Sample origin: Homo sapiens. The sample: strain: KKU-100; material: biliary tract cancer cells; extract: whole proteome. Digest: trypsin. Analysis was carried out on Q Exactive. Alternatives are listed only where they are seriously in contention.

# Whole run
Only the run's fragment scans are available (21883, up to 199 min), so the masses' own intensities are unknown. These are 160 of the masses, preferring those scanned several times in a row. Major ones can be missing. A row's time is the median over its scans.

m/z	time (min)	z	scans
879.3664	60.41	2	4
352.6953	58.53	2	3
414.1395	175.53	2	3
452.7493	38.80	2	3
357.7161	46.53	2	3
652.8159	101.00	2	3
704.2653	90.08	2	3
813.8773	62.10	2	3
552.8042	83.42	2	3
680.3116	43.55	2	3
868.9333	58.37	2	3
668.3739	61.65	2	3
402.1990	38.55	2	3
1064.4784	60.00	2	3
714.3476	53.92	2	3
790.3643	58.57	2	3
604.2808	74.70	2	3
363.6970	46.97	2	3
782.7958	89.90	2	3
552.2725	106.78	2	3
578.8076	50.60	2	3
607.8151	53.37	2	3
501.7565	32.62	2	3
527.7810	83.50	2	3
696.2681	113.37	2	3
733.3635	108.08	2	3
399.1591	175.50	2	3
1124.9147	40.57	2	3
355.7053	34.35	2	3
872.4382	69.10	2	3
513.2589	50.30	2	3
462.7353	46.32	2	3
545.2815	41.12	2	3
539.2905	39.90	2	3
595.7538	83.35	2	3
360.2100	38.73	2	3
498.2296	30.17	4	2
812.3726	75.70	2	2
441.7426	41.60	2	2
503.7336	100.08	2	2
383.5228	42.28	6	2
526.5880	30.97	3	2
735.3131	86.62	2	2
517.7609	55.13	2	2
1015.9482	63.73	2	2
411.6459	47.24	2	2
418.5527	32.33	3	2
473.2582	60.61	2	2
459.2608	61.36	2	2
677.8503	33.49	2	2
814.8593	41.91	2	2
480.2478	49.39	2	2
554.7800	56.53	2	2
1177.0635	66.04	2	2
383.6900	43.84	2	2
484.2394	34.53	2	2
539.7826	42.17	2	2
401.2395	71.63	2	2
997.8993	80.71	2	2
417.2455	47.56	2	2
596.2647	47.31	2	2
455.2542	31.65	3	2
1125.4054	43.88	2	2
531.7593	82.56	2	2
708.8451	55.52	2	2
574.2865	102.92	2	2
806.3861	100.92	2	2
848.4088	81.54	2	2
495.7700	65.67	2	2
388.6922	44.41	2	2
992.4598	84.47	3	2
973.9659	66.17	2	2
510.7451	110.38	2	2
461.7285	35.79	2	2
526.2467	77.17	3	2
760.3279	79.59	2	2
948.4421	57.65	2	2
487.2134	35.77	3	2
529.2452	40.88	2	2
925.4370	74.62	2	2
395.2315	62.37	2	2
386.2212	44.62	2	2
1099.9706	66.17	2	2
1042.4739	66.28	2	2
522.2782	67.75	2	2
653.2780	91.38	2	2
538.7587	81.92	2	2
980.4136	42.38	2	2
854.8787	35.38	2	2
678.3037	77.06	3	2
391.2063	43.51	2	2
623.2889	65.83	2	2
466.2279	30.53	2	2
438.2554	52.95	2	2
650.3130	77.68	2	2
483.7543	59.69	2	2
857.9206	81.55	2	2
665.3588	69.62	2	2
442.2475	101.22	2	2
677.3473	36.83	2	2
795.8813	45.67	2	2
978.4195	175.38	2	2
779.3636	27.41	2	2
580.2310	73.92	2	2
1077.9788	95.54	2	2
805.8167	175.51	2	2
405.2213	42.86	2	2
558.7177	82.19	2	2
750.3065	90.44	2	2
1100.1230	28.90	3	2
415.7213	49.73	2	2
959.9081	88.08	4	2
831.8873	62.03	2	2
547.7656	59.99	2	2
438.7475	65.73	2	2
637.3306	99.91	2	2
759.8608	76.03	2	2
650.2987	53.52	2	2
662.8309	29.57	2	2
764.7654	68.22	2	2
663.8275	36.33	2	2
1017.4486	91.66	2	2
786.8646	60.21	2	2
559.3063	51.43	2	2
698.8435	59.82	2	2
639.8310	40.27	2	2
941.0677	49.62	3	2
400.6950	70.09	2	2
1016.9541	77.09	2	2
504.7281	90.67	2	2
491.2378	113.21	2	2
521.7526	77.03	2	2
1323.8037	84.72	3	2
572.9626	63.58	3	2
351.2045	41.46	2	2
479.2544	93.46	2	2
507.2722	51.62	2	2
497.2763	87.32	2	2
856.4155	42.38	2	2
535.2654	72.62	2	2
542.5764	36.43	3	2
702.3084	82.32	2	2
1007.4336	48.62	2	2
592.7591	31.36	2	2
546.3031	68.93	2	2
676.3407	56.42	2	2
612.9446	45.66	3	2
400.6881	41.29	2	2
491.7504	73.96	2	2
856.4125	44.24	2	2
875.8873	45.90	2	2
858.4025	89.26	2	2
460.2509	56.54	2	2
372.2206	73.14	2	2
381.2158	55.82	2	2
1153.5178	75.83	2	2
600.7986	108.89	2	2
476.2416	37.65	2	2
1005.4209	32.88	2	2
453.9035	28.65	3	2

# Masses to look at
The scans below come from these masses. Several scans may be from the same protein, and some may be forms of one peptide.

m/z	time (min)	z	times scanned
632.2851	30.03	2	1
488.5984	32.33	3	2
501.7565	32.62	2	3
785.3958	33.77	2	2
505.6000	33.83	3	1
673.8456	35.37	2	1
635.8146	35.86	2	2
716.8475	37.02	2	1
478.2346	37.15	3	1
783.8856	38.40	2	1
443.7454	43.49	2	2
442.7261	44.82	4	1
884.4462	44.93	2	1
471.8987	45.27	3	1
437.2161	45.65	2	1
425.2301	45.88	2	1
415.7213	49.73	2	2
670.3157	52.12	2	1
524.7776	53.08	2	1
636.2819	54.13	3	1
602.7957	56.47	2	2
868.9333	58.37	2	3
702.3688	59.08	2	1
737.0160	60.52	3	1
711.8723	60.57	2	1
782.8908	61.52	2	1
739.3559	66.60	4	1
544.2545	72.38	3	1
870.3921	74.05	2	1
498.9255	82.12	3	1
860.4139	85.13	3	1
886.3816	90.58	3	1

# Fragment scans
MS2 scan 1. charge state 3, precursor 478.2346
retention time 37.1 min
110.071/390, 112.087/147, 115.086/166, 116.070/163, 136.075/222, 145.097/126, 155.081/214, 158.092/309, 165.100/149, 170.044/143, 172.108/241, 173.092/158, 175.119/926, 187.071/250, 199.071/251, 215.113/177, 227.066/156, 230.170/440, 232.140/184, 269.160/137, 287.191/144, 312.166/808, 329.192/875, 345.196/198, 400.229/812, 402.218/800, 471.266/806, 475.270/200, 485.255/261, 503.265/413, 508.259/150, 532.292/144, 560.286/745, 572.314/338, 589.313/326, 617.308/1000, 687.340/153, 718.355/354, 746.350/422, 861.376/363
What each peak is: 175.12 -> y1 +R; 232.14 -> y2 +G; 329.19 -> y3 +P; 165.10 -> y3^2; 400.23 -> y4 +A; 471.27 -> y5 +A; 572.31 -> y6 +T; 687.34 -> y7 +D; 287.19 -> b1 +(tmt)-G; 402.22 -> b2 +D; 503.27 -> b3 +T; 560.29 -> b4 +G; 617.31 -> b5 +G; 746.35 -> b6 +E; 861.38 -> b7 +D; 158.09 -> y1-NH3; 215.11 -> y2-NH3; 312.17 -> y3-NH3; 485.26 -> b3-H2O; 475.27 -> a3; 532.29 -> a4; 589.31 -> a5; 718.36 -> a6; 145.10 -> int(TA-CO); 155.08 -> int(PG); 173.09 -> int(TA); 187.07 -> int(GE); 112.09 -> imm(R-NH3); 230.17 -> intact tag
Peptide: (tmt)-GDTGGEDTAAPGR
Reliability: 99%
Close rivals: none in contention
From: dCTP pyrophosphatase 1 (DCTPP1, Q9H773)

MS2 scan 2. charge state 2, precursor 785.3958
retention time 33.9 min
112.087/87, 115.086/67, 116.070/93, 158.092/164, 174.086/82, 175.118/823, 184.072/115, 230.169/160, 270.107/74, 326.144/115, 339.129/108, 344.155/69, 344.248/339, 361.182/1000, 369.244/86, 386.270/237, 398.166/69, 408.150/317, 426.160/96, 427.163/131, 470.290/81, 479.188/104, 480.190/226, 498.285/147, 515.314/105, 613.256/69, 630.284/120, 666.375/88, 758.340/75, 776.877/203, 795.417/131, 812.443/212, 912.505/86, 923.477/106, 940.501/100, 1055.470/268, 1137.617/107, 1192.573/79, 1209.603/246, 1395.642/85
What each peak is: 175.12 -> y1 +R; 361.18 -> y3 +GE; 630.28 -> y6 +PGD; 758.34 -> y7 +Q; 1055.47 -> y10 +PAE; 386.27 -> b1 +(tmt)-R; 515.31 -> b2 +E; 812.44 -> b5 +PAE; 940.50 -> b6 +Q; 1209.60 -> b9 +PGD; 158.09 -> y1-NH3; 344.16 -> y3-NH3; 613.26 -> y6-NH3; 498.29 -> b2-NH3; 666.38 -> b4-NH3; 795.42 -> b5-NH3; 923.48 -> b6-NH3; 1192.57 -> b9-NH3; 912.51 -> a6; 776.88 -> parent-NH3^2; 270.11 -> int(PGD); 398.17 -> int(QPGD); 112.09 -> imm(R-NH3); 230.17 -> intact tag
Peptide: (tmt)-REPAEQPGDGER
Reliability: 99%
Close rivals: none in contention
From: Scaffold attachment factor B1 (SAFB, Q15424) (or a close relative)

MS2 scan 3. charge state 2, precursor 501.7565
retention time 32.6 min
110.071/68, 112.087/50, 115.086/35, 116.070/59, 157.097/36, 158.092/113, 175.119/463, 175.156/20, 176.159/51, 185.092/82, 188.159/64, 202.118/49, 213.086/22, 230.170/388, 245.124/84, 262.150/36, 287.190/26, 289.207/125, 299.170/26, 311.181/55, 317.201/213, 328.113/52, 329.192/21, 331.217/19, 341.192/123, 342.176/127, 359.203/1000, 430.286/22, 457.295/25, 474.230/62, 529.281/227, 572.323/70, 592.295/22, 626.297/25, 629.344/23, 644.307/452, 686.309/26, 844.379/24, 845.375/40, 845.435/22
What each peak is: 175.12 -> y1 +R; 262.15 -> y2 +S; 359.20 -> y3 +P; 474.23 -> y4 +D; 686.31 -> y6 +PD; 317.20 -> b1 +(tmt)-S; 529.28 -> b3 +PD; 644.31 -> b4 +D; 158.09 -> y1-NH3; 245.12 -> y2-NH3; 341.19 -> y3-H2O; 342.18 -> y3-NH3; 626.30 -> b4-H2O; 289.21 -> a1; 157.10 -> int(PS-CO); 185.09 -> int(PS); 213.09 -> int(PD); 328.11 -> int(PDD); 112.09 -> imm(R-NH3); 230.17 -> intact tag
Peptide: (tmt)-SPDDPSR
Reliability: 99%
Close rivals: none in contention
From: Alpha-enolase (ENO1, P06733)

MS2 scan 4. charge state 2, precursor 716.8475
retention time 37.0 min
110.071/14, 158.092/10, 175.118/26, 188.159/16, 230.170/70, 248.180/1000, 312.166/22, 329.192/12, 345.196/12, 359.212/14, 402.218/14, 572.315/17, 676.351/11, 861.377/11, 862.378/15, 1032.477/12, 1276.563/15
Same neutral mass as scan 1, in a different charge state and at about the same time. Recurring here: scan 1's b2, b7, y1, y3 and y6.
What each peak is: 175.12 -> y1 +R; 329.19 -> y3 +PG; 572.32 -> y6 +TAA; 402.22 -> b2 +(tmt)-GD; 861.38 -> b7; 158.09 -> y1-NH3; 312.17 -> y3-NH3; 230.17 -> intact tag
Peptide: (tmt)-GDTGGEDTAAPGR
Reliability: 90%
Close rivals: none in contention
From: dCTP pyrophosphatase 1 (DCTPP1, Q9H773)

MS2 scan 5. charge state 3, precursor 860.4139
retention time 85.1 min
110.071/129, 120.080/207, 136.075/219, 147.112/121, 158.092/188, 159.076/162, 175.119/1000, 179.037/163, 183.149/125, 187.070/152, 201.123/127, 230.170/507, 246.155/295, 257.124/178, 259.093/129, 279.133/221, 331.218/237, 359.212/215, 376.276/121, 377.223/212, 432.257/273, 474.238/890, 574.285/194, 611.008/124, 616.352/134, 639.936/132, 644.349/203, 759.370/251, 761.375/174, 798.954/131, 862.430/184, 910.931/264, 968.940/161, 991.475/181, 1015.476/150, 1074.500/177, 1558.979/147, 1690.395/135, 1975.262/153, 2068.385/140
What each peak is: 175.12 -> y1 +R; 246.16 -> y2 +A; 432.26 -> y4 +VS; 761.38 -> y7 +AEE; 862.43 -> y8 +T; 991.48 -> y9 +E; 574.29 -> y10^2 +R; 910.93 -> y17^2; 359.21 -> b1 +(tmt)-E; 474.24 -> b2 +N(deam); 644.35 -> b4 +GI; 759.37 -> b5 +N(deam); 1074.50 -> b18^2; 158.09 -> y1-NH3; 331.22 -> a1; 616.35 -> a4; 159.08 -> int(SA); 187.07 -> int(GE); 259.09 -> int(EE); 230.17 -> intact tag
Peptide: (tmt)-EN(deam)GIN(deam)GELTSADRETAEEVSAR
Reliability: 99%
Close rivals: none in contention
From: Microtubule-associated protein 2 (MAP2, P11137)

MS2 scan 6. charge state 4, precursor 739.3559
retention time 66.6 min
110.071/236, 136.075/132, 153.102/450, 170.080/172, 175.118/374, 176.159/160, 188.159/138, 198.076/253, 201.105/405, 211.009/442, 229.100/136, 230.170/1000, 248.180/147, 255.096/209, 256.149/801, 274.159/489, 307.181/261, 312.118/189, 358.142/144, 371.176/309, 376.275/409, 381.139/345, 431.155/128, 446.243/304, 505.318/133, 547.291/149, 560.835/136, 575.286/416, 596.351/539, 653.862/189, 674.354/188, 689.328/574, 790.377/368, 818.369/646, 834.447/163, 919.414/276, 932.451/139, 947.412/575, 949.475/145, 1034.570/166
What each peak is: 376.28 -> y1 +K(tmt); 505.32 -> y2 +E; 560.84 -> y5^2 +K(tmt)EE; 596.35 -> y6^2 +A; 653.86 -> y7^2 +N(deam); 446.24 -> b2 +(tmt)-SE; 575.29 -> b3 +E; 689.33 -> b4 +N; 818.37 -> b5 +E; 947.41 -> b6 +E; 547.29 -> a3; 790.38 -> a5; 919.41 -> a6; 358.14 -> int(EPM); 230.17 -> intact tag
Peptide: (tmt)-SEENEEPMETDQN(deam)AK(tmt)EEEK(tmt)
Reliability: 95%
Close rivals: none in contention
From: Heat shock 70 kDa protein 4 (HSPA4, P34932)

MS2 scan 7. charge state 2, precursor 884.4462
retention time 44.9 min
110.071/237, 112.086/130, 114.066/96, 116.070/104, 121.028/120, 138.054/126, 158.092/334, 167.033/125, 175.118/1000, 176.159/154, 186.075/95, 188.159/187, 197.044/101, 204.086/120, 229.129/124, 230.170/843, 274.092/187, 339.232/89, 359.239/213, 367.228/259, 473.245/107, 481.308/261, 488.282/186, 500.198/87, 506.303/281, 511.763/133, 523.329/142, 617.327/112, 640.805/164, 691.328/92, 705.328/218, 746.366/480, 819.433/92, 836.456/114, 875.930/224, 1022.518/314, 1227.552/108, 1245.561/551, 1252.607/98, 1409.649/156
What each peak is: 175.12 -> y1 +R; 359.24 -> y3 +LA; 488.28 -> y4 +E; 617.33 -> y5 +E; 746.37 -> y6 +E; 1245.56 -> y11; 367.23 -> b1 +(tmt)-H; 523.33 -> b2 +R; 836.46 -> b5 +PSE; 1022.52 -> b7 +AD; 511.76 -> b7^2; 640.81 -> b9^2 +EE; 1409.65 -> b10 +E; 705.33 -> b10^2; 158.09 -> y1-NH3; 229.13 -> y2-NH3; 1227.55 -> y11-H2O; 506.30 -> b2-NH3; 819.43 -> b5-NH3; 339.23 -> a1; 875.93 -> parent-NH3^2; 500.20 -> int(PSEAD); 110.07 -> imm(H); 112.09 -> imm(R-NH3); 230.17 -> intact tag
Peptide: (tmt)-HRPSEADEEELAR
Reliability: 99%
Close rivals: none in contention
From: AP-3 complex subunit delta-1 (AP3D1, O14617)

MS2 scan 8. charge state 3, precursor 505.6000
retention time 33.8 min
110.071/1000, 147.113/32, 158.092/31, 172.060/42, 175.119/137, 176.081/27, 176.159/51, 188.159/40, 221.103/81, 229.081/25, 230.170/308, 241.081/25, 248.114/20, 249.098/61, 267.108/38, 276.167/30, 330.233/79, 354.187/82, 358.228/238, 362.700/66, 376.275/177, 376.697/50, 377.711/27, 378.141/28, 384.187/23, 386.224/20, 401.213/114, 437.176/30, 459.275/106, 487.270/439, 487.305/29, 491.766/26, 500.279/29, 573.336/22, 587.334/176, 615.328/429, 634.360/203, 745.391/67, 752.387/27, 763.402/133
What each peak is: 376.28 -> y1 +K(tmt); 634.36 -> y3 +EE; 763.40 -> y4 +E; 358.23 -> b1 +(tmt)-Q; 487.27 -> b2 +E; 615.33 -> b3 +Q; 752.39 -> b4 +H; 376.70 -> b4^2; 487.31 -> y2-H2O; 745.39 -> y4-H2O; 330.23 -> a1; 459.28 -> a2; 587.33 -> a3; 249.10 -> int(HE-H2O); 267.11 -> int(HE); 110.07 -> imm(H); 230.17 -> intact tag
Peptide: (tmt)-QEQHEEEK(tmt)
Reliability: 99%
Close rivals: none in contention
From: Protein PRRC2C (PRRC2C, Q9Y520)

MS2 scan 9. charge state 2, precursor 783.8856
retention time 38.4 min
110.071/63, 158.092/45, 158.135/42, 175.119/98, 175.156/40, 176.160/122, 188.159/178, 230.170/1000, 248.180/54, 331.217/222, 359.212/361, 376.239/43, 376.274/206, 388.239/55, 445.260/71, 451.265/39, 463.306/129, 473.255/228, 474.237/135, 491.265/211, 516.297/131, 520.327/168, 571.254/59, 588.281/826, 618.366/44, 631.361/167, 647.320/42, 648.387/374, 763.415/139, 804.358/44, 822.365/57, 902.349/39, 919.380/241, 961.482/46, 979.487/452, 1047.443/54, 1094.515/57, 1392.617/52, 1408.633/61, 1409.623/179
What each peak is: 376.27 -> y1 +K(tmt); 463.31 -> y2 +S; 520.33 -> y3 +G; 648.39 -> y4 +Q; 763.42 -> y5 +D; 979.49 -> y7 +SE; 1094.52 -> y8 +N(deam); 359.21 -> b1 +(tmt)-E; 473.26 -> b2 +N; 588.28 -> b3 +N(deam); 804.36 -> b5 +SE; 919.38 -> b6 +D; 1047.44 -> b7 +Q; 631.36 -> y4-NH3; 961.48 -> y7-H2O; 571.25 -> b3-NH3; 902.35 -> b6-NH3; 331.22 -> a1; 445.26 -> a2; 230.17 -> intact tag
Peptide: (tmt)-ENN(deam)SEDQGSK(tmt)
Reliability: 99%
Close rivals: none in contention
From: Protein PRRC2C (PRRC2C, Q9Y520)

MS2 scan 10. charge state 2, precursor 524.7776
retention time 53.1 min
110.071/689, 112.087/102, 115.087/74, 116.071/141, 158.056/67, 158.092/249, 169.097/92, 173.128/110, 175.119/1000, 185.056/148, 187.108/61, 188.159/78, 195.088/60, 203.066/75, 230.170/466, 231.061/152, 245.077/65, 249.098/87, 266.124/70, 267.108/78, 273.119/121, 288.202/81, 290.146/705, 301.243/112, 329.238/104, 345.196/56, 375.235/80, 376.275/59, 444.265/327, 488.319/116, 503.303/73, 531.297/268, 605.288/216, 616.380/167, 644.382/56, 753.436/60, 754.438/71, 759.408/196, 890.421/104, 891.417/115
What each peak is: 175.12 -> y1 +R; 290.15 -> y2 +D; 605.29 -> y5 +SID; 329.24 -> b1 +(tmt)-V; 444.27 -> b2 +D; 531.30 -> b3 +S; 644.38 -> b4 +I; 759.41 -> b5 +D; 158.09 -> y1-NH3; 273.12 -> y2-NH3; 301.24 -> a1; 503.30 -> a3; 185.06 -> int(DS-H2O); 203.07 -> int(DS); 231.06 -> int(DD); 112.09 -> imm(R-NH3); 230.17 -> intact tag
Peptide: (tmt)-VDSIDDR
Reliability: 99%
Close rivals: none in contention
From: Spectrin beta chain, non-erythrocytic 1 (SPTBN1, Q01082)

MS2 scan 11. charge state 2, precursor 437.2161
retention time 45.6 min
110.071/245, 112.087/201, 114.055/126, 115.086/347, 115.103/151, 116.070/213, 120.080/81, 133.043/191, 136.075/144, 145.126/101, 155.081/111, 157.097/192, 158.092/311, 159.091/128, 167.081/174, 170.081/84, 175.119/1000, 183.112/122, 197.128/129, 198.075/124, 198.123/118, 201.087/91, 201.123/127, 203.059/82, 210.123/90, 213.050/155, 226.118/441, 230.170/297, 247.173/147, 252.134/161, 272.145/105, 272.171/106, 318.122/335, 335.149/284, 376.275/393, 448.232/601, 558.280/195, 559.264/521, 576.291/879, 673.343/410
What each peak is: 175.12 -> y1 +R; 335.15 -> y2 +C(cam); 448.23 -> y3 +L; 576.29 -> y4 +Q; 673.34 -> y5 +P; 114.06 -> b1 +(ac)-A; 201.09 -> b2 +S; 158.09 -> y1-NH3; 318.12 -> y2-NH3; 558.28 -> y4-H2O; 559.26 -> y4-NH3; 198.12 -> int(PQ-CO); 226.12 -> int(PQ); 112.09 -> imm(R-NH3); 133.04 -> imm(C(cam))
Peptide: (ac)-ASPQLC(cam)R
Reliability: 99%
Close rivals: none in contention
From: 3-mercaptopyruvate sulfurtransferase (MPST, P25325)

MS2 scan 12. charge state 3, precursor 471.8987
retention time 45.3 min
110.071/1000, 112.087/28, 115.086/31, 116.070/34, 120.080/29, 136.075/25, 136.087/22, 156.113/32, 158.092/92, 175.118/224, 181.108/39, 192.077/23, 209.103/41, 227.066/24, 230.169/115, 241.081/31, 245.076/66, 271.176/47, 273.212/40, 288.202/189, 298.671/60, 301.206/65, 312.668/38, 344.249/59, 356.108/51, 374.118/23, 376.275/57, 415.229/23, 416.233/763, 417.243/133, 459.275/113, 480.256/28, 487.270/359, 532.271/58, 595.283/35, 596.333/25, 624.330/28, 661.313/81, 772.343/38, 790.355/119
What each peak is: 175.12 -> y1 +R; 288.20 -> y2 +L; 417.24 -> y3 +E; 532.27 -> y4 +D; 661.31 -> y5 +E; 790.36 -> y6 +E; 301.21 -> b1 +(tmt)-A; 416.23 -> b2 +D; 487.27 -> b3 +A; 624.33 -> b4 +H; 312.67 -> b4^2; 158.09 -> y1-NH3; 271.18 -> y2-NH3; 772.34 -> y6-H2O; 273.21 -> a1; 459.28 -> a3; 596.33 -> a4; 181.11 -> int(AH-CO); 209.10 -> int(AH); 227.07 -> int(ED-H2O); 245.08 -> int(ED); 356.11 -> int(EED-H2O); 374.12 -> int(EED); 110.07 -> imm(H); 112.09 -> imm(R-NH3); 230.17 -> intact tag
Peptide: (tmt)-ADAHEEDELR
Reliability: 99%
Close rivals: none in contention
From: Coiled-coil domain-containing protein 93 (CCDC93, Q567U6)

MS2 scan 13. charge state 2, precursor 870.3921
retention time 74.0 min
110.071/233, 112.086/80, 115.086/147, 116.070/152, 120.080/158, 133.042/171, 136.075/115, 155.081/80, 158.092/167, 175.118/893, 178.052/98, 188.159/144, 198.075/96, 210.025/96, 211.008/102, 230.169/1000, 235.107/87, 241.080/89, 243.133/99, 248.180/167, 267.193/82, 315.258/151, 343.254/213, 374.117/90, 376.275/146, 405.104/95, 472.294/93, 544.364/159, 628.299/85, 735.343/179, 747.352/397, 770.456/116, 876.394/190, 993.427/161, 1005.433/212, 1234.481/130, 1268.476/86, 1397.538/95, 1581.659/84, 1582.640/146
What each peak is: 175.12 -> y1 +R; 735.34 -> y6; 993.43 -> y8 +EE; 1268.48 -> y10 +C(cam)D; 1397.54 -> y11 +E; 343.25 -> b1 +(tmt)-L; 472.29 -> b2 +E; 747.35 -> b4 +C(cam)D; 876.39 -> b5 +E; 1005.43 -> b6 +E; 158.09 -> y1-NH3; 1234.48 -> b8-H2O; 315.26 -> a1; 243.13 -> int(LE); 374.12 -> int(DEE); 405.10 -> int(EC(cam)D); 112.09 -> imm(R-NH3); 133.04 -> imm(C(cam)); 230.17 -> intact tag
Peptide: (tmt)-LEC(cam)DEEC(cam)SALER
Reliability: 99%
Close rivals: none in contention
From: Transcriptional repressor NF-X1 (NFX1, Q12986)

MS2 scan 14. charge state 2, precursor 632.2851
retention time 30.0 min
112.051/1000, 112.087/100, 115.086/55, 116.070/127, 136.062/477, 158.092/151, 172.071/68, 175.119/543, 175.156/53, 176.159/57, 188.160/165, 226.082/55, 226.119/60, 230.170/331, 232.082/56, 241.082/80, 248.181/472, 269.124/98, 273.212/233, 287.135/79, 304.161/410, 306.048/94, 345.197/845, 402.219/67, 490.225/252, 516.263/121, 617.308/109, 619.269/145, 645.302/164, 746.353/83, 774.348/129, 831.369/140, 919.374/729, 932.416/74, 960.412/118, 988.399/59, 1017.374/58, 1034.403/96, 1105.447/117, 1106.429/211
What each peak is: 175.12 -> y1 +R; 304.16 -> y2 +E; 490.23 -> y4 +GE; 619.27 -> y5 +E; 919.37 -> y8 +GNE; 345.20 -> b1 +(tmt)-N(deam); 402.22 -> b2 +G; 516.26 -> b3 +N; 645.30 -> b4 +E; 774.35 -> b5 +E; 831.37 -> b6 +G; 960.41 -> b7 +E; 158.09 -> y1-NH3; 287.14 -> y2-NH3; 617.31 -> a4; 746.35 -> a5; 932.42 -> a7; 172.07 -> int(GN); 112.09 -> imm(R-NH3); 230.17 -> intact tag
Peptide: (tmt)-N(deam)GNEEGEER
Reliability: 99%
Close rivals: none in contention
From: BOS complex subunit NOMO1 (NOMO1, Q15155) (or a close relative)

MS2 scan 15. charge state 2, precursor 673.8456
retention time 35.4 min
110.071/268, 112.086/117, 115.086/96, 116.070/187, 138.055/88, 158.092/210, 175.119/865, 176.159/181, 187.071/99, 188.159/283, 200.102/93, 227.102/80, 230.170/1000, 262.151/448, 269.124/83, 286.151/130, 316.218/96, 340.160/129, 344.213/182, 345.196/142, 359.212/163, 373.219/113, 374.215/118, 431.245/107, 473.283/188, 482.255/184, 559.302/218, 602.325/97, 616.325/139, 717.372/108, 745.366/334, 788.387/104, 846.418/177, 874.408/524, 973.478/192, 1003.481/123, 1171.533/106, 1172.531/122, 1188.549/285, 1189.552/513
What each peak is: 175.12 -> y1 +R; 374.22 -> y3 +AQ; 473.28 -> y4 +V; 602.33 -> y5 +E; 788.39 -> y7 +GE; 1003.48 -> y9 +SQ; 344.21 -> b1 +(tmt)-N; 431.25 -> b2 +S; 559.30 -> b3 +Q; 616.33 -> b4 +G; 745.37 -> b5 +E; 874.41 -> b6 +E; 973.48 -> b7 +V; 158.09 -> y1-NH3; 286.15 -> y2-NH3; 316.22 -> a1; 717.37 -> a5; 846.42 -> a6; 187.07 -> int(GE); 200.10 -> int(AQ); 112.09 -> imm(R-NH3); 230.17 -> intact tag
Peptide: (tmt)-NSQGEEVAQR
Reliability: 99%
Close rivals: none in contention
From: Lamin-B1 (LMNB1, P20700)

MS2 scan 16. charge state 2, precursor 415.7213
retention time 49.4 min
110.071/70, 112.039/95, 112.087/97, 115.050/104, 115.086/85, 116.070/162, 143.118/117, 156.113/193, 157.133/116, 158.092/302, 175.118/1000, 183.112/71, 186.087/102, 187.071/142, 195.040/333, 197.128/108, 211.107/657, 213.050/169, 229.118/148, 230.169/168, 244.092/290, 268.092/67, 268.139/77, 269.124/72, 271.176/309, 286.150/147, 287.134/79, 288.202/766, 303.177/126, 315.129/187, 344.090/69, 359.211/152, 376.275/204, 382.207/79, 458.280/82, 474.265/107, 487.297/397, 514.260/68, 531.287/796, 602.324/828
What each peak is: 175.12 -> y1 +R; 288.20 -> y2 +I; 474.27 -> y4 +GE; 531.29 -> y5 +G; 602.32 -> y6 +A; 229.12 -> b2 +(ac)-SV; 158.09 -> y1-NH3; 271.18 -> y2-NH3; 514.26 -> y5-NH3; 211.11 -> b2-H2O; 115.05 -> int(GG); 186.09 -> int(AGG); 187.07 -> int(GE); 244.09 -> int(GGE); 315.13 -> int(AGGE); 112.09 -> imm(R-NH3)
Peptide: (ac)-SVAGGEIR
Reliability: 99%
Close rivals: none in contention
From: dCTP pyrophosphatase 1 (DCTPP1, Q9H773)

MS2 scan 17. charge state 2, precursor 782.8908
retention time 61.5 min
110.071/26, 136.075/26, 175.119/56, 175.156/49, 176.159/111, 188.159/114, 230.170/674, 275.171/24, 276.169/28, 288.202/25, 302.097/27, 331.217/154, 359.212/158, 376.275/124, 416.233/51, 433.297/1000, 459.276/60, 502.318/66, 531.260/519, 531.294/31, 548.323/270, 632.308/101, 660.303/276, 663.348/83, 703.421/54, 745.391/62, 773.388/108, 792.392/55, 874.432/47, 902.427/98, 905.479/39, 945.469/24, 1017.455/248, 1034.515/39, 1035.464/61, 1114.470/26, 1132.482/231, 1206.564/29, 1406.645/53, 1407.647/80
What each peak is: 376.28 -> y1 +K(tmt); 433.30 -> y2 +G; 548.32 -> y3 +N(deam); 663.35 -> y4 +D; 792.39 -> y5 +E; 905.48 -> y6 +L; 1034.52 -> y7 +E; 1206.56 -> y9 +GD; 359.21 -> b1 +(tmt)-E; 416.23 -> b2 +G; 531.26 -> b3 +D; 660.30 -> b4 +E; 773.39 -> b5 +L; 902.43 -> b6 +E; 1017.46 -> b7 +D; 1132.48 -> b8 +N(deam); 531.29 -> y3-NH3; 1114.47 -> b8-H2O; 331.22 -> a1; 632.31 -> a4; 745.39 -> a5; 874.43 -> a6; 302.10 -> int(GDE); 230.17 -> intact tag
Peptide: (tmt)-EGDELEDN(deam)GK(tmt)
Reliability: 99%
Close rivals: none in contention
From: AP-3 complex subunit beta-1 (AP3B1, O00203)

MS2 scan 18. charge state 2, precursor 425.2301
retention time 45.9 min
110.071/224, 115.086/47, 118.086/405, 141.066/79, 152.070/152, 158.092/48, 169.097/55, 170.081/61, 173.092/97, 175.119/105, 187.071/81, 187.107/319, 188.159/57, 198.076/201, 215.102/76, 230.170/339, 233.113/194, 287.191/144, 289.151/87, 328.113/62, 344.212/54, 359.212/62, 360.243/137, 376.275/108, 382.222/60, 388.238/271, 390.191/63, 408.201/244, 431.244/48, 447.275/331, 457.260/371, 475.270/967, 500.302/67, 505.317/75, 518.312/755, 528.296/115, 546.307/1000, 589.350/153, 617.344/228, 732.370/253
What each peak is: 118.09 -> y1 +V; 233.11 -> y2 +D; 287.19 -> b1 +(tmt)-G; 388.24 -> b2 +T; 475.27 -> b3 +S; 546.31 -> b4 +A; 617.34 -> b5 +A; 732.37 -> b6 +D; 215.10 -> y2-H2O; 457.26 -> b3-H2O; 528.30 -> b4-H2O; 360.24 -> a2; 447.28 -> a3; 518.31 -> a4; 589.35 -> a5; 187.07 -> int(AD); 230.17 -> intact tag
Peptide: (tmt)-GTSAADV
Reliability: 99%
Close rivals: none in contention
From: Phosphatidylinositol transfer protein beta isoform (PITPNB, P48739)

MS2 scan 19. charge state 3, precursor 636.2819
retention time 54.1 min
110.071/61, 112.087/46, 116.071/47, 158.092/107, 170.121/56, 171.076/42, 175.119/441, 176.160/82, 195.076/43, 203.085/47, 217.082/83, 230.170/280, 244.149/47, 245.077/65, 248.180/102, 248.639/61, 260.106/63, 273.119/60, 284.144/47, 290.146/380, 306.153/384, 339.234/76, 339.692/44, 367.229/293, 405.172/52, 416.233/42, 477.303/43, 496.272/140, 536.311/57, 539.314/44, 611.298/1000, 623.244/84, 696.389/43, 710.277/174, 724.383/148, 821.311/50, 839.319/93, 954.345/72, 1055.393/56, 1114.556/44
What each peak is: 175.12 -> y1 +R; 290.15 -> y2 +D; 405.17 -> y3 +D; 623.24 -> y5 +SM; 710.28 -> y6 +S; 839.32 -> y7 +E; 954.35 -> y8 +D; 1055.39 -> y9 +T; 367.23 -> b1 +(tmt)-H; 496.27 -> b2 +E; 248.64 -> b2^2; 611.30 -> b3 +D; 306.15 -> b3^2; 724.38 -> b4 +L; 158.09 -> y1-NH3; 273.12 -> y2-NH3; 821.31 -> y7-H2O; 339.23 -> a1; 696.39 -> a4; 217.08 -> int(TD); 245.08 -> int(ED); 110.07 -> imm(H); 112.09 -> imm(R-NH3); 230.17 -> intact tag
Peptide: (tmt)-HEDLQTDESSMDDR
Reliability: 99%
Close rivals: none in contention
From: Ran-binding protein 10 (RANBP10, Q6VN20)

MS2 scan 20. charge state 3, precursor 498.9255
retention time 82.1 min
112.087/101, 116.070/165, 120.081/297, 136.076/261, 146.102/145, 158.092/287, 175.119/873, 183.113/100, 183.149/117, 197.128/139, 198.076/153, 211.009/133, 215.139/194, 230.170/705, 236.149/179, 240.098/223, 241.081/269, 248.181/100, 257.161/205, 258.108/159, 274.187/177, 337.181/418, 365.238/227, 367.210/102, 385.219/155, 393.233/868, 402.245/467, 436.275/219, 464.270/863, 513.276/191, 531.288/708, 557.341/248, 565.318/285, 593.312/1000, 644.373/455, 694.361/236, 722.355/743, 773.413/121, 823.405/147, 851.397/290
What each peak is: 175.12 -> y1 +R; 274.19 -> y2 +V; 402.25 -> y3 +Q; 531.29 -> y4 +E; 644.37 -> y5 +L; 773.41 -> y6 +E; 393.23 -> b1 +(tmt)-Y; 464.27 -> b2 +A; 593.31 -> b3 +E; 722.36 -> b4 +E; 851.40 -> b5 +E; 158.09 -> y1-NH3; 257.16 -> y2-NH3; 385.22 -> y3-NH3; 513.28 -> y4-H2O; 365.24 -> a1; 436.28 -> a2; 565.32 -> a3; 694.36 -> a4; 823.41 -> a5; 240.10 -> int(EQ-H2O); 258.11 -> int(EQ); 112.09 -> imm(R-NH3); 136.08 -> imm(Y); 230.17 -> intact tag
Peptide: (tmt)-YAEEELEQVR
Reliability: 99%
Close rivals: none in contention
From: Stromal interaction molecule 1 (STIM1, Q13586)

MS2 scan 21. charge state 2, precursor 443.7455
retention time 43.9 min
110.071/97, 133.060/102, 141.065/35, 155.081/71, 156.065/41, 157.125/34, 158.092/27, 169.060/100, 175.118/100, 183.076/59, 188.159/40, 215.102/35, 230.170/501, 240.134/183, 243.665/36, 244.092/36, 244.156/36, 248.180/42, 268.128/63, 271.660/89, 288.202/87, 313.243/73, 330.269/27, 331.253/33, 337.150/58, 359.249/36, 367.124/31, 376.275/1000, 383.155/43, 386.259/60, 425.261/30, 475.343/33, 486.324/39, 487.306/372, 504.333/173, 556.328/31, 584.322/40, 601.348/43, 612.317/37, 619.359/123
What each peak is: -
Peptide: unknown

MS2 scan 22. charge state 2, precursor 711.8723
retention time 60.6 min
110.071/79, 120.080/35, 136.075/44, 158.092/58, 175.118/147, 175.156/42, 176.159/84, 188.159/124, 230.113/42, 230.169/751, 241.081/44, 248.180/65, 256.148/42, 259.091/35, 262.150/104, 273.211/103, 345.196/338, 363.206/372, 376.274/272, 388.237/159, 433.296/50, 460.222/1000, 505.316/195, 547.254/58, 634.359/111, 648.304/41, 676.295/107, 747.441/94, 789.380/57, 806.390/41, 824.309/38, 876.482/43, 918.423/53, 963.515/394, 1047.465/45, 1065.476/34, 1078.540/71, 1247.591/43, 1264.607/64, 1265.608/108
What each peak is: 376.27 -> y1 +K(tmt); 505.32 -> y2 +E; 634.36 -> y3 +E; 747.44 -> y4 +L; 876.48 -> y5 +E; 963.52 -> y6 +S; 1078.54 -> y7 +N(deam); 345.20 -> b1 +(tmt)-D; 460.22 -> b2 +N(deam); 547.25 -> b3 +S; 676.30 -> b4 +E; 789.38 -> b5 +L; 918.42 -> b6 +E; 1047.47 -> b7 +E; 648.30 -> a4; 241.08 -> int(EE-H2O); 259.09 -> int(EE); 230.17 -> intact tag
Peptide: (tmt)-DN(deam)SELEEK(tmt)
Reliability: 99%
Close rivals: none in contention
From: DNA repair protein RAD50 (RAD50, Q92878)

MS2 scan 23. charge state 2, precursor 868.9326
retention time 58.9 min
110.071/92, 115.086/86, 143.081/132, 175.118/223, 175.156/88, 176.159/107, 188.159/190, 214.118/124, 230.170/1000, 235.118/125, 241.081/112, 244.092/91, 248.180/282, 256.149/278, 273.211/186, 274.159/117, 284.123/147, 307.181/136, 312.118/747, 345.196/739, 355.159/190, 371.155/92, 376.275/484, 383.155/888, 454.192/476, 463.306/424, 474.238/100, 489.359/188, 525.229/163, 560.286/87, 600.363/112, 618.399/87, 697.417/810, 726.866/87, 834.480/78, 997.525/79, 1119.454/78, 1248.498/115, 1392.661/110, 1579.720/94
What each peak is: 376.28 -> y1 +K(tmt); 489.36 -> y2 +I; 618.40 -> y3 +E; 834.48 -> y5 +SE; 1392.66 -> y10; 345.20 -> b1 +(tmt)-N(deam); 474.24 -> b2 +E; 1119.45 -> b8; 1248.50 -> b9 +E; 230.17 -> intact tag
Peptide: (tmt)-N(deam)EEEGNSEEIK(tmt)
Reliability: 99%
Close rivals: none in contention
From: CAAX prenyl protease 1 homolog (ZMPSTE24, O75844)

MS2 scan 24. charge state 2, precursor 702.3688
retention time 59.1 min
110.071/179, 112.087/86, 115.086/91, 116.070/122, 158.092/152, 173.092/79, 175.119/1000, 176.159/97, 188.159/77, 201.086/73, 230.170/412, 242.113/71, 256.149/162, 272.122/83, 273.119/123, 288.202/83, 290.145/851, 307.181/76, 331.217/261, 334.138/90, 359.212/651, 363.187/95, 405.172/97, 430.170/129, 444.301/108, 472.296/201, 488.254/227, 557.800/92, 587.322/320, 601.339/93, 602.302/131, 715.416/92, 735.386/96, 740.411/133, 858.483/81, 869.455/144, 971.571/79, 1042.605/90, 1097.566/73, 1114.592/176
What each peak is: 175.12 -> y1 +R; 290.15 -> y2 +D; 405.17 -> y3 +N(deam); 359.21 -> b1 +(tmt)-E; 488.25 -> b2 +E; 601.34 -> b3 +L; 1114.59 -> b7; 557.80 -> b7^2; 158.09 -> y1-NH3; 273.12 -> y2-NH3; 740.41 -> b4-NH3; 869.46 -> b5-NH3; 1097.57 -> b7-NH3; 331.22 -> a1; 112.09 -> imm(R-NH3); 230.17 -> intact tag
Peptide: (tmt)-EELRELN(deam)DR
Reliability: 99%
Close rivals: none in contention
From: Lamin-B1 (LMNB1, P20700) (or a close relative)

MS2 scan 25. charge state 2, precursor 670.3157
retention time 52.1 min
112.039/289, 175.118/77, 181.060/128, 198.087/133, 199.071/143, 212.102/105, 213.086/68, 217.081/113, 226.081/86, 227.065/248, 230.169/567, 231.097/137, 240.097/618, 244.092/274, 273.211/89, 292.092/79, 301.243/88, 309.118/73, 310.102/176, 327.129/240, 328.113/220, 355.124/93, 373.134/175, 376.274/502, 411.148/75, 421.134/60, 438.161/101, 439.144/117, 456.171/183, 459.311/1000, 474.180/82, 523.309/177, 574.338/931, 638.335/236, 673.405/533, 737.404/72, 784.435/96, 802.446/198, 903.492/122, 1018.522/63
What each peak is: 376.27 -> y1 +K(tmt); 523.31 -> y2 +M(ox); 638.34 -> y3 +D; 737.40 -> y4 +V; 373.13 -> b3 +(ac)-SQD; 474.18 -> b4 +T; 459.31 -> y2-CH4SO; 574.34 -> y3-CH4SO; 673.41 -> y4-CH4SO; 802.45 -> y5-CH4SO; 903.49 -> y6-CH4SO; 1018.52 -> y7-CH4SO; 240.10 -> b2-H2O; 355.12 -> b3-H2O; 456.17 -> b4-H2O; 230.17 -> intact tag
Peptide: (ac)-SQDTEVDM(ox)K(tmt)
Reliability: 99%
Close rivals: none in contention
From: Amino acid transporter heavy chain SLC3A2 (SLC3A2, P08195)

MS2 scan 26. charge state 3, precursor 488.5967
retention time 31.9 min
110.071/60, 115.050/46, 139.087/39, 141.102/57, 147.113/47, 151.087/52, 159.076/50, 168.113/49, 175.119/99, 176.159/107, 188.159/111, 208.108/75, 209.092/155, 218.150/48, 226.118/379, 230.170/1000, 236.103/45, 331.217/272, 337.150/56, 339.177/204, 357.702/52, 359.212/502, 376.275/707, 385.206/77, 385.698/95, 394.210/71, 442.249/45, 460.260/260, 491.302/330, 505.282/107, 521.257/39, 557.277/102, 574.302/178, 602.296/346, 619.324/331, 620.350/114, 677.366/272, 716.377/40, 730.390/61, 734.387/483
What each peak is: 376.28 -> y1 +K(tmt); 491.30 -> y2 +D; 620.35 -> y3 +E; 677.37 -> y4 +G; 734.39 -> y5 +G; 730.39 -> b4; 394.21 -> b5^2 +G; 716.38 -> y5-H2O; 385.21 -> b5-H2O^2; 385.70 -> b5-NH3^2; 230.17 -> intact tag
Peptide: EENK(tmt)GGEDK(tmt)
Reliability: 99%
Close rivals: none in contention
From: 14-3-3 protein epsilon (YWHAE, P62258)

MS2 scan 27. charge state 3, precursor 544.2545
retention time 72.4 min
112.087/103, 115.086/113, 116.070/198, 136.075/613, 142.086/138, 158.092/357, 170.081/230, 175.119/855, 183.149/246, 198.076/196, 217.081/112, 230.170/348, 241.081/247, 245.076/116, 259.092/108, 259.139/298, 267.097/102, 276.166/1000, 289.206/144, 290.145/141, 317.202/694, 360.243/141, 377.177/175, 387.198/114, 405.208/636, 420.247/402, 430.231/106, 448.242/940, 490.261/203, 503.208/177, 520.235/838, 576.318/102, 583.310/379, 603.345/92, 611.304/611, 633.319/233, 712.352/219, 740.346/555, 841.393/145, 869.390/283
What each peak is: 175.12 -> y1 +R; 276.17 -> y2 +T; 405.21 -> y3 +E; 520.24 -> y4 +N(deam); 633.32 -> y5 +I; 317.20 -> b1 +(tmt)-S; 448.24 -> b2 +M; 611.30 -> b3 +Y; 740.35 -> b4 +E; 869.39 -> b5 +E; 158.09 -> y1-NH3; 259.14 -> y2-NH3; 387.20 -> y3-H2O; 503.21 -> y4-NH3; 430.23 -> b2-H2O; 289.21 -> a1; 420.25 -> a2; 583.31 -> a3; 712.35 -> a4; 841.39 -> a5; 217.08 -> int(N(deam)E-CO); 241.08 -> int(EE-H2O); 245.08 -> int(N(deam)E); 259.09 -> int(EE); 112.09 -> imm(R-NH3); 136.08 -> imm(Y); 230.17 -> intact tag
Peptide: (tmt)-SMYEEEIN(deam)ETR
Reliability: 99%
Close rivals: none in contention
From: Lamin-B1 (LMNB1, P20700)

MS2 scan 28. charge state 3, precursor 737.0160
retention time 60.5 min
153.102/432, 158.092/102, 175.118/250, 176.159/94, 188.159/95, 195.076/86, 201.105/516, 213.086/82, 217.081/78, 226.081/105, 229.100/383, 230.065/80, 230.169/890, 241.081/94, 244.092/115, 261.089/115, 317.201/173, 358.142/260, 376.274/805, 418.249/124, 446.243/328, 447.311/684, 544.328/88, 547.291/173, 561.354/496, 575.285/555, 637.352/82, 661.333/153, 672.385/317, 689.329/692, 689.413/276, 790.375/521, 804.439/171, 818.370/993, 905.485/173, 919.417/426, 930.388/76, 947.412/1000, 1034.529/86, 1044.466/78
Against scan 6, the neutral mass is about 745.37 Da lighter. Shared peaks include scan 6's b2, b3, b4, b5, b6 and y1.
What each peak is: 376.27 -> y1 +K(tmt); 447.31 -> y2 +A; 561.35 -> y3 +N; 689.41 -> y4 +Q; 804.44 -> y5 +D; 905.49 -> y6 +T; 1034.53 -> y7 +E; 317.20 -> b1 +(tmt)-S; 446.24 -> b2 +E; 575.29 -> b3 +E; 689.33 -> b4 +N; 818.37 -> b5 +E; 947.41 -> b6 +E; 1044.47 -> b7 +P; 544.33 -> y3-NH3; 672.39 -> y4-NH3; 930.39 -> b6-NH3; 418.25 -> a2; 547.29 -> a3; 661.33 -> a4; 790.38 -> a5; 919.42 -> a6; 201.11 -> int(PM-CO); 217.08 -> int(TD); 226.08 -> int(EN-H2O); 229.10 -> int(PM); 244.09 -> int(EN); 261.09 -> int(ME); 358.14 -> int(EPM); 230.17 -> intact tag
Peptide: (tmt)-SEENEEPMETDQNAK(tmt)
Reliability: 99%
Close rivals: none in contention
From: Heat shock 70 kDa protein 4 (HSPA4, P34932)

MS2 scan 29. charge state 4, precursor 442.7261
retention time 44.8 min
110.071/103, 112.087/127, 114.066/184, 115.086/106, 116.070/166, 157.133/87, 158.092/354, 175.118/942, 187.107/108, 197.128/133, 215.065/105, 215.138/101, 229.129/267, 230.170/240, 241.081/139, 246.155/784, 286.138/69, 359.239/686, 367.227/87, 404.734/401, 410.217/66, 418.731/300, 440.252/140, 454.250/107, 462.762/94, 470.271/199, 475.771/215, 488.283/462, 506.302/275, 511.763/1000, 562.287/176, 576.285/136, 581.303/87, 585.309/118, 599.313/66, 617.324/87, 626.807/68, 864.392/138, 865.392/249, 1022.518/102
The same neutral mass as scan 7, in a different charge state and at about the same time. The peaks in common include scan 7's b1, b7, b7^2, y1, y3, y4 and y5.
What each peak is: 175.12 -> y1 +R; 246.16 -> y2 +A; 359.24 -> y3 +L; 488.28 -> y4 +E; 617.32 -> y5 +E; 367.23 -> b1 +(tmt)-H; 418.73 -> b5^2; 454.25 -> b6^2 +A; 1022.52 -> b7 +D; 511.76 -> b7^2; 576.29 -> b8^2 +E; 158.09 -> y1-NH3; 229.13 -> y2-NH3; 470.27 -> y4-H2O; 599.31 -> y5-H2O; 506.30 -> b2-NH3; 410.22 -> b5-NH3^2; 110.07 -> imm(H); 112.09 -> imm(R-NH3); 230.17 -> intact tag
Peptide: (tmt)-HRPSEADEEELAR
Reliability: 99%
Close rivals: none in contention
From: AP-3 complex subunit delta-1 (AP3D1, O14617)

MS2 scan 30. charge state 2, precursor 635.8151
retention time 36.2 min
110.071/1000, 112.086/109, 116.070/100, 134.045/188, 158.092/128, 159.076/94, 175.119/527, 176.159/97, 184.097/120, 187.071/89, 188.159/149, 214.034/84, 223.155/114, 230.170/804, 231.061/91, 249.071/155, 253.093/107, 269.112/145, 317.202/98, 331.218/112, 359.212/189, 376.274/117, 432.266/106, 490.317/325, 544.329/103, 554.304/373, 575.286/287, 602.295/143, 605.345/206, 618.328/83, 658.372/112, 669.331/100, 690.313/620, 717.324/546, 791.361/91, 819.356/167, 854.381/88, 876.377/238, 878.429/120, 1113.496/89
What each peak is: 175.12 -> y1 +R; 554.30 -> y4 +HIE; 669.33 -> y5 +D; 602.30 -> b4; 717.32 -> b5 +D; 854.38 -> b6 +H; 158.09 -> y1-NH3; 110.07 -> imm(H); 112.09 -> imm(R-NH3); 230.17 -> intact tag
Peptide: (tmt)-AEGN(deam)DHIER
Reliability: 95%
Close rivals: none in contention
From: BOS complex subunit NOMO1 (NOMO1, Q15155) (or a close relative)

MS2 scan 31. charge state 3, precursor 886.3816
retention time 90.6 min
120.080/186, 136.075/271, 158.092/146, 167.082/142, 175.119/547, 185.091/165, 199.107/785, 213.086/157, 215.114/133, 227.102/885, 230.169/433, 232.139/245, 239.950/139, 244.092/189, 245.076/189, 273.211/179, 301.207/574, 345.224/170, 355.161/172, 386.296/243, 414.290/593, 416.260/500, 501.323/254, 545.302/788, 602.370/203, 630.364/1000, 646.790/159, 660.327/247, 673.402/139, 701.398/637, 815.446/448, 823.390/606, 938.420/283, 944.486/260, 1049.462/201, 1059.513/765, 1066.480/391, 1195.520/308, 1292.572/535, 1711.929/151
What each peak is: 175.12 -> y1 +R; 232.14 -> y2 +G; 345.22 -> y3 +L; 416.26 -> y4 +A; 545.30 -> y5 +E; 660.33 -> y6 +D; 301.21 -> b1 +(tmt)-A; 414.29 -> b2 +I; 501.32 -> b3 +S; 630.36 -> b4 +E; 701.40 -> b5 +A; 815.45 -> b6 +N; 944.49 -> b7 +E; 1059.51 -> b8 +D; 158.09 -> y1-NH3; 215.11 -> y2-NH3; 273.21 -> a1; 386.30 -> a2; 602.37 -> a4; 673.40 -> a5; 185.09 -> int(DP-CO); 199.11 -> int(PE-CO); 213.09 -> int(DP); 227.10 -> int(PE); 244.09 -> int(NE); 245.08 -> int(ED); 355.16 -> int(PEQ); 136.08 -> imm(Y); 230.17 -> intact tag
Peptide: (tmt)-AISEANEDPEPEQDY(ph)DEALGR
Reliability: 80%
Close rivals: (tmt)-AIS(ph)EANEDPEPEQDYDEALGR 10%
Positional isomers that this scan does not fully resolve.
From: Protein O-linked-mannose beta-1,2-N-acetylglucosaminyltransferase 1 (POMGNT1, Q8WZA1)

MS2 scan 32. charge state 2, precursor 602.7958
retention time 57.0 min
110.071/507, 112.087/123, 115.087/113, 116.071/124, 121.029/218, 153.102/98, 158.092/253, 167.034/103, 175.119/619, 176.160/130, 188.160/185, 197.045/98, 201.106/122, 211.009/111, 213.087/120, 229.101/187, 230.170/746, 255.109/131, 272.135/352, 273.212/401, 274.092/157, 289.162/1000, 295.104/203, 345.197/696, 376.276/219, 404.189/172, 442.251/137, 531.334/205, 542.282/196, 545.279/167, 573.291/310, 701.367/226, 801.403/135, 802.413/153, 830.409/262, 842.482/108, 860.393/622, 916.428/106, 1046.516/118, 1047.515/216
What each peak is: 175.12 -> y1 +R; 289.16 -> y2 +N; 404.19 -> y3 +N(deam); 860.39 -> y7; 345.20 -> b1 +(tmt)-D; 442.25 -> b2 +P; 573.29 -> b3 +M; 801.40 -> b5 +ID; 916.43 -> b6 +N(deam); 158.09 -> y1-NH3; 272.14 -> y2-NH3; 201.11 -> int(PM-CO); 229.10 -> int(PM); 112.09 -> imm(R-NH3); 230.17 -> intact tag
Peptide: (tmt)-DPMIDN(deam)NR
Reliability: 99%
Close rivals: none in contention
From: Protein arginine N-methyltransferase 5 (PRMT5, O14744)

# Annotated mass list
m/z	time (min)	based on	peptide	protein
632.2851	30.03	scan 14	(tmt)-N(deam)GNEEGEER	NOMO1 (or a close relative)
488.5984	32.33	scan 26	EENK(tmt)GGEDK(tmt)	YWHAE
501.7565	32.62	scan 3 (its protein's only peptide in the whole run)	(tmt)-SPDDPSR	ENO1 (rests on one peptide)
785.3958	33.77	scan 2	(tmt)-REPAEQPGDGER	SAFB (or a close relative)
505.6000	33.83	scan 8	(tmt)-QEQHEEEK(tmt)	PRRC2C
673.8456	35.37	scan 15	(tmt)-NSQGEEVAQR	LMNB1
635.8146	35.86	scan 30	(tmt)-AEGN(deam)DHIER	NOMO1 (or a close relative)
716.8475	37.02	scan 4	(tmt)-GDTGGEDTAAPGR	DCTPP1
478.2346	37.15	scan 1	(tmt)-GDTGGEDTAAPGR	DCTPP1
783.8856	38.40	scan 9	(tmt)-ENN(deam)SEDQGSK(tmt)	PRRC2C
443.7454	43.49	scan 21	no label	-
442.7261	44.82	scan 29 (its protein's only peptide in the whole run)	(tmt)-HRPSEADEEELAR	AP3D1 (rests on one peptide)
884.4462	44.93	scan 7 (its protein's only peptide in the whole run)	(tmt)-HRPSEADEEELAR	AP3D1 (rests on one peptide)
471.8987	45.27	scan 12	(tmt)-ADAHEEDELR	CCDC93
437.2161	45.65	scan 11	(ac)-ASPQLC(cam)R	MPST
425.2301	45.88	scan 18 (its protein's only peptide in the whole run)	(tmt)-GTSAADV	PITPNB (rests on one peptide)
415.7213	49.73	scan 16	(ac)-SVAGGEIR	DCTPP1
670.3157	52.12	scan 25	(ac)-SQDTEVDM(ox)K(tmt)	SLC3A2
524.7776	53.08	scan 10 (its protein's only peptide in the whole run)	(tmt)-VDSIDDR	SPTBN1 (rests on one peptide)
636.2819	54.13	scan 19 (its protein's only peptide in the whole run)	(tmt)-HEDLQTDESSMDDR	RANBP10 (rests on one peptide)
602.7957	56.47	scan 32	(tmt)-DPMIDN(deam)NR	PRMT5
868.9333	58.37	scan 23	(tmt)-N(deam)EEEGNSEEIK(tmt)	ZMPSTE24
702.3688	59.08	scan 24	(tmt)-EELRELN(deam)DR	LMNB1 (or a close relative)
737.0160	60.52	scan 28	(tmt)-SEENEEPMETDQNAK(tmt)	HSPA4
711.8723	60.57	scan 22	(tmt)-DN(deam)SELEEK(tmt)	RAD50
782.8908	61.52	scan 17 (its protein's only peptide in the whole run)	(tmt)-EGDELEDN(deam)GK(tmt)	AP3B1 (rests on one peptide)
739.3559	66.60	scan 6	(tmt)-SEENEEPMETDQN(deam)AK(tmt)EEEK(tmt)	HSPA4
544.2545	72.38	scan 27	(tmt)-SMYEEEIN(deam)ETR	LMNB1
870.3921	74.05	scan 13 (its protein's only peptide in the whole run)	(tmt)-LEC(cam)DEEC(cam)SALER	NFX1 (rests on one peptide)
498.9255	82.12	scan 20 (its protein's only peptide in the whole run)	(tmt)-YAEEELEQVR	STIM1 (rests on one peptide)
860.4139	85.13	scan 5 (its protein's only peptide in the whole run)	(tmt)-EN(deam)GIN(deam)GELTSADRETAEEVSAR	MAP2 (rests on one peptide)
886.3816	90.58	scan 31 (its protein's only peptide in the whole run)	(tmt)-AISEANEDPEPEQDY(ph)DEALGR (site uncertain)	POMGNT1 (rests on one peptide)

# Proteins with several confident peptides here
- Scans 1, 4 and 16: 2 peptides of dCTP pyrophosphatase 1 (DCTPP1, Q9H773). These scans cover residues 2-22 of its 170 residues.
- Scans 6 and 28: 2 peptides of Heat shock 70 kDa protein 4 (HSPA4, P34932). These scans cover residues 503-521 of its 840 residues.
- Scans 8 and 9: 2 peptides of Protein PRRC2C (PRRC2C, Q9Y520). These scans cover residues 88-95 and 347-356 of its 2896 residues.
- Scans 14 and 30: 2 peptides of BOS complex subunit NOMO1 (NOMO1, Q15155). These scans cover residues 724-732 and 1020-1028 of its 1222 residues. Each could also come from a close relative.
- Scans 15, 24 and 27: 3 peptides of Lamin-B1 (LMNB1, P20700). These scans cover residues 34-42, 210-220 and 533-542 of its 586 residues. 1 of the peptides could also come from a close relative.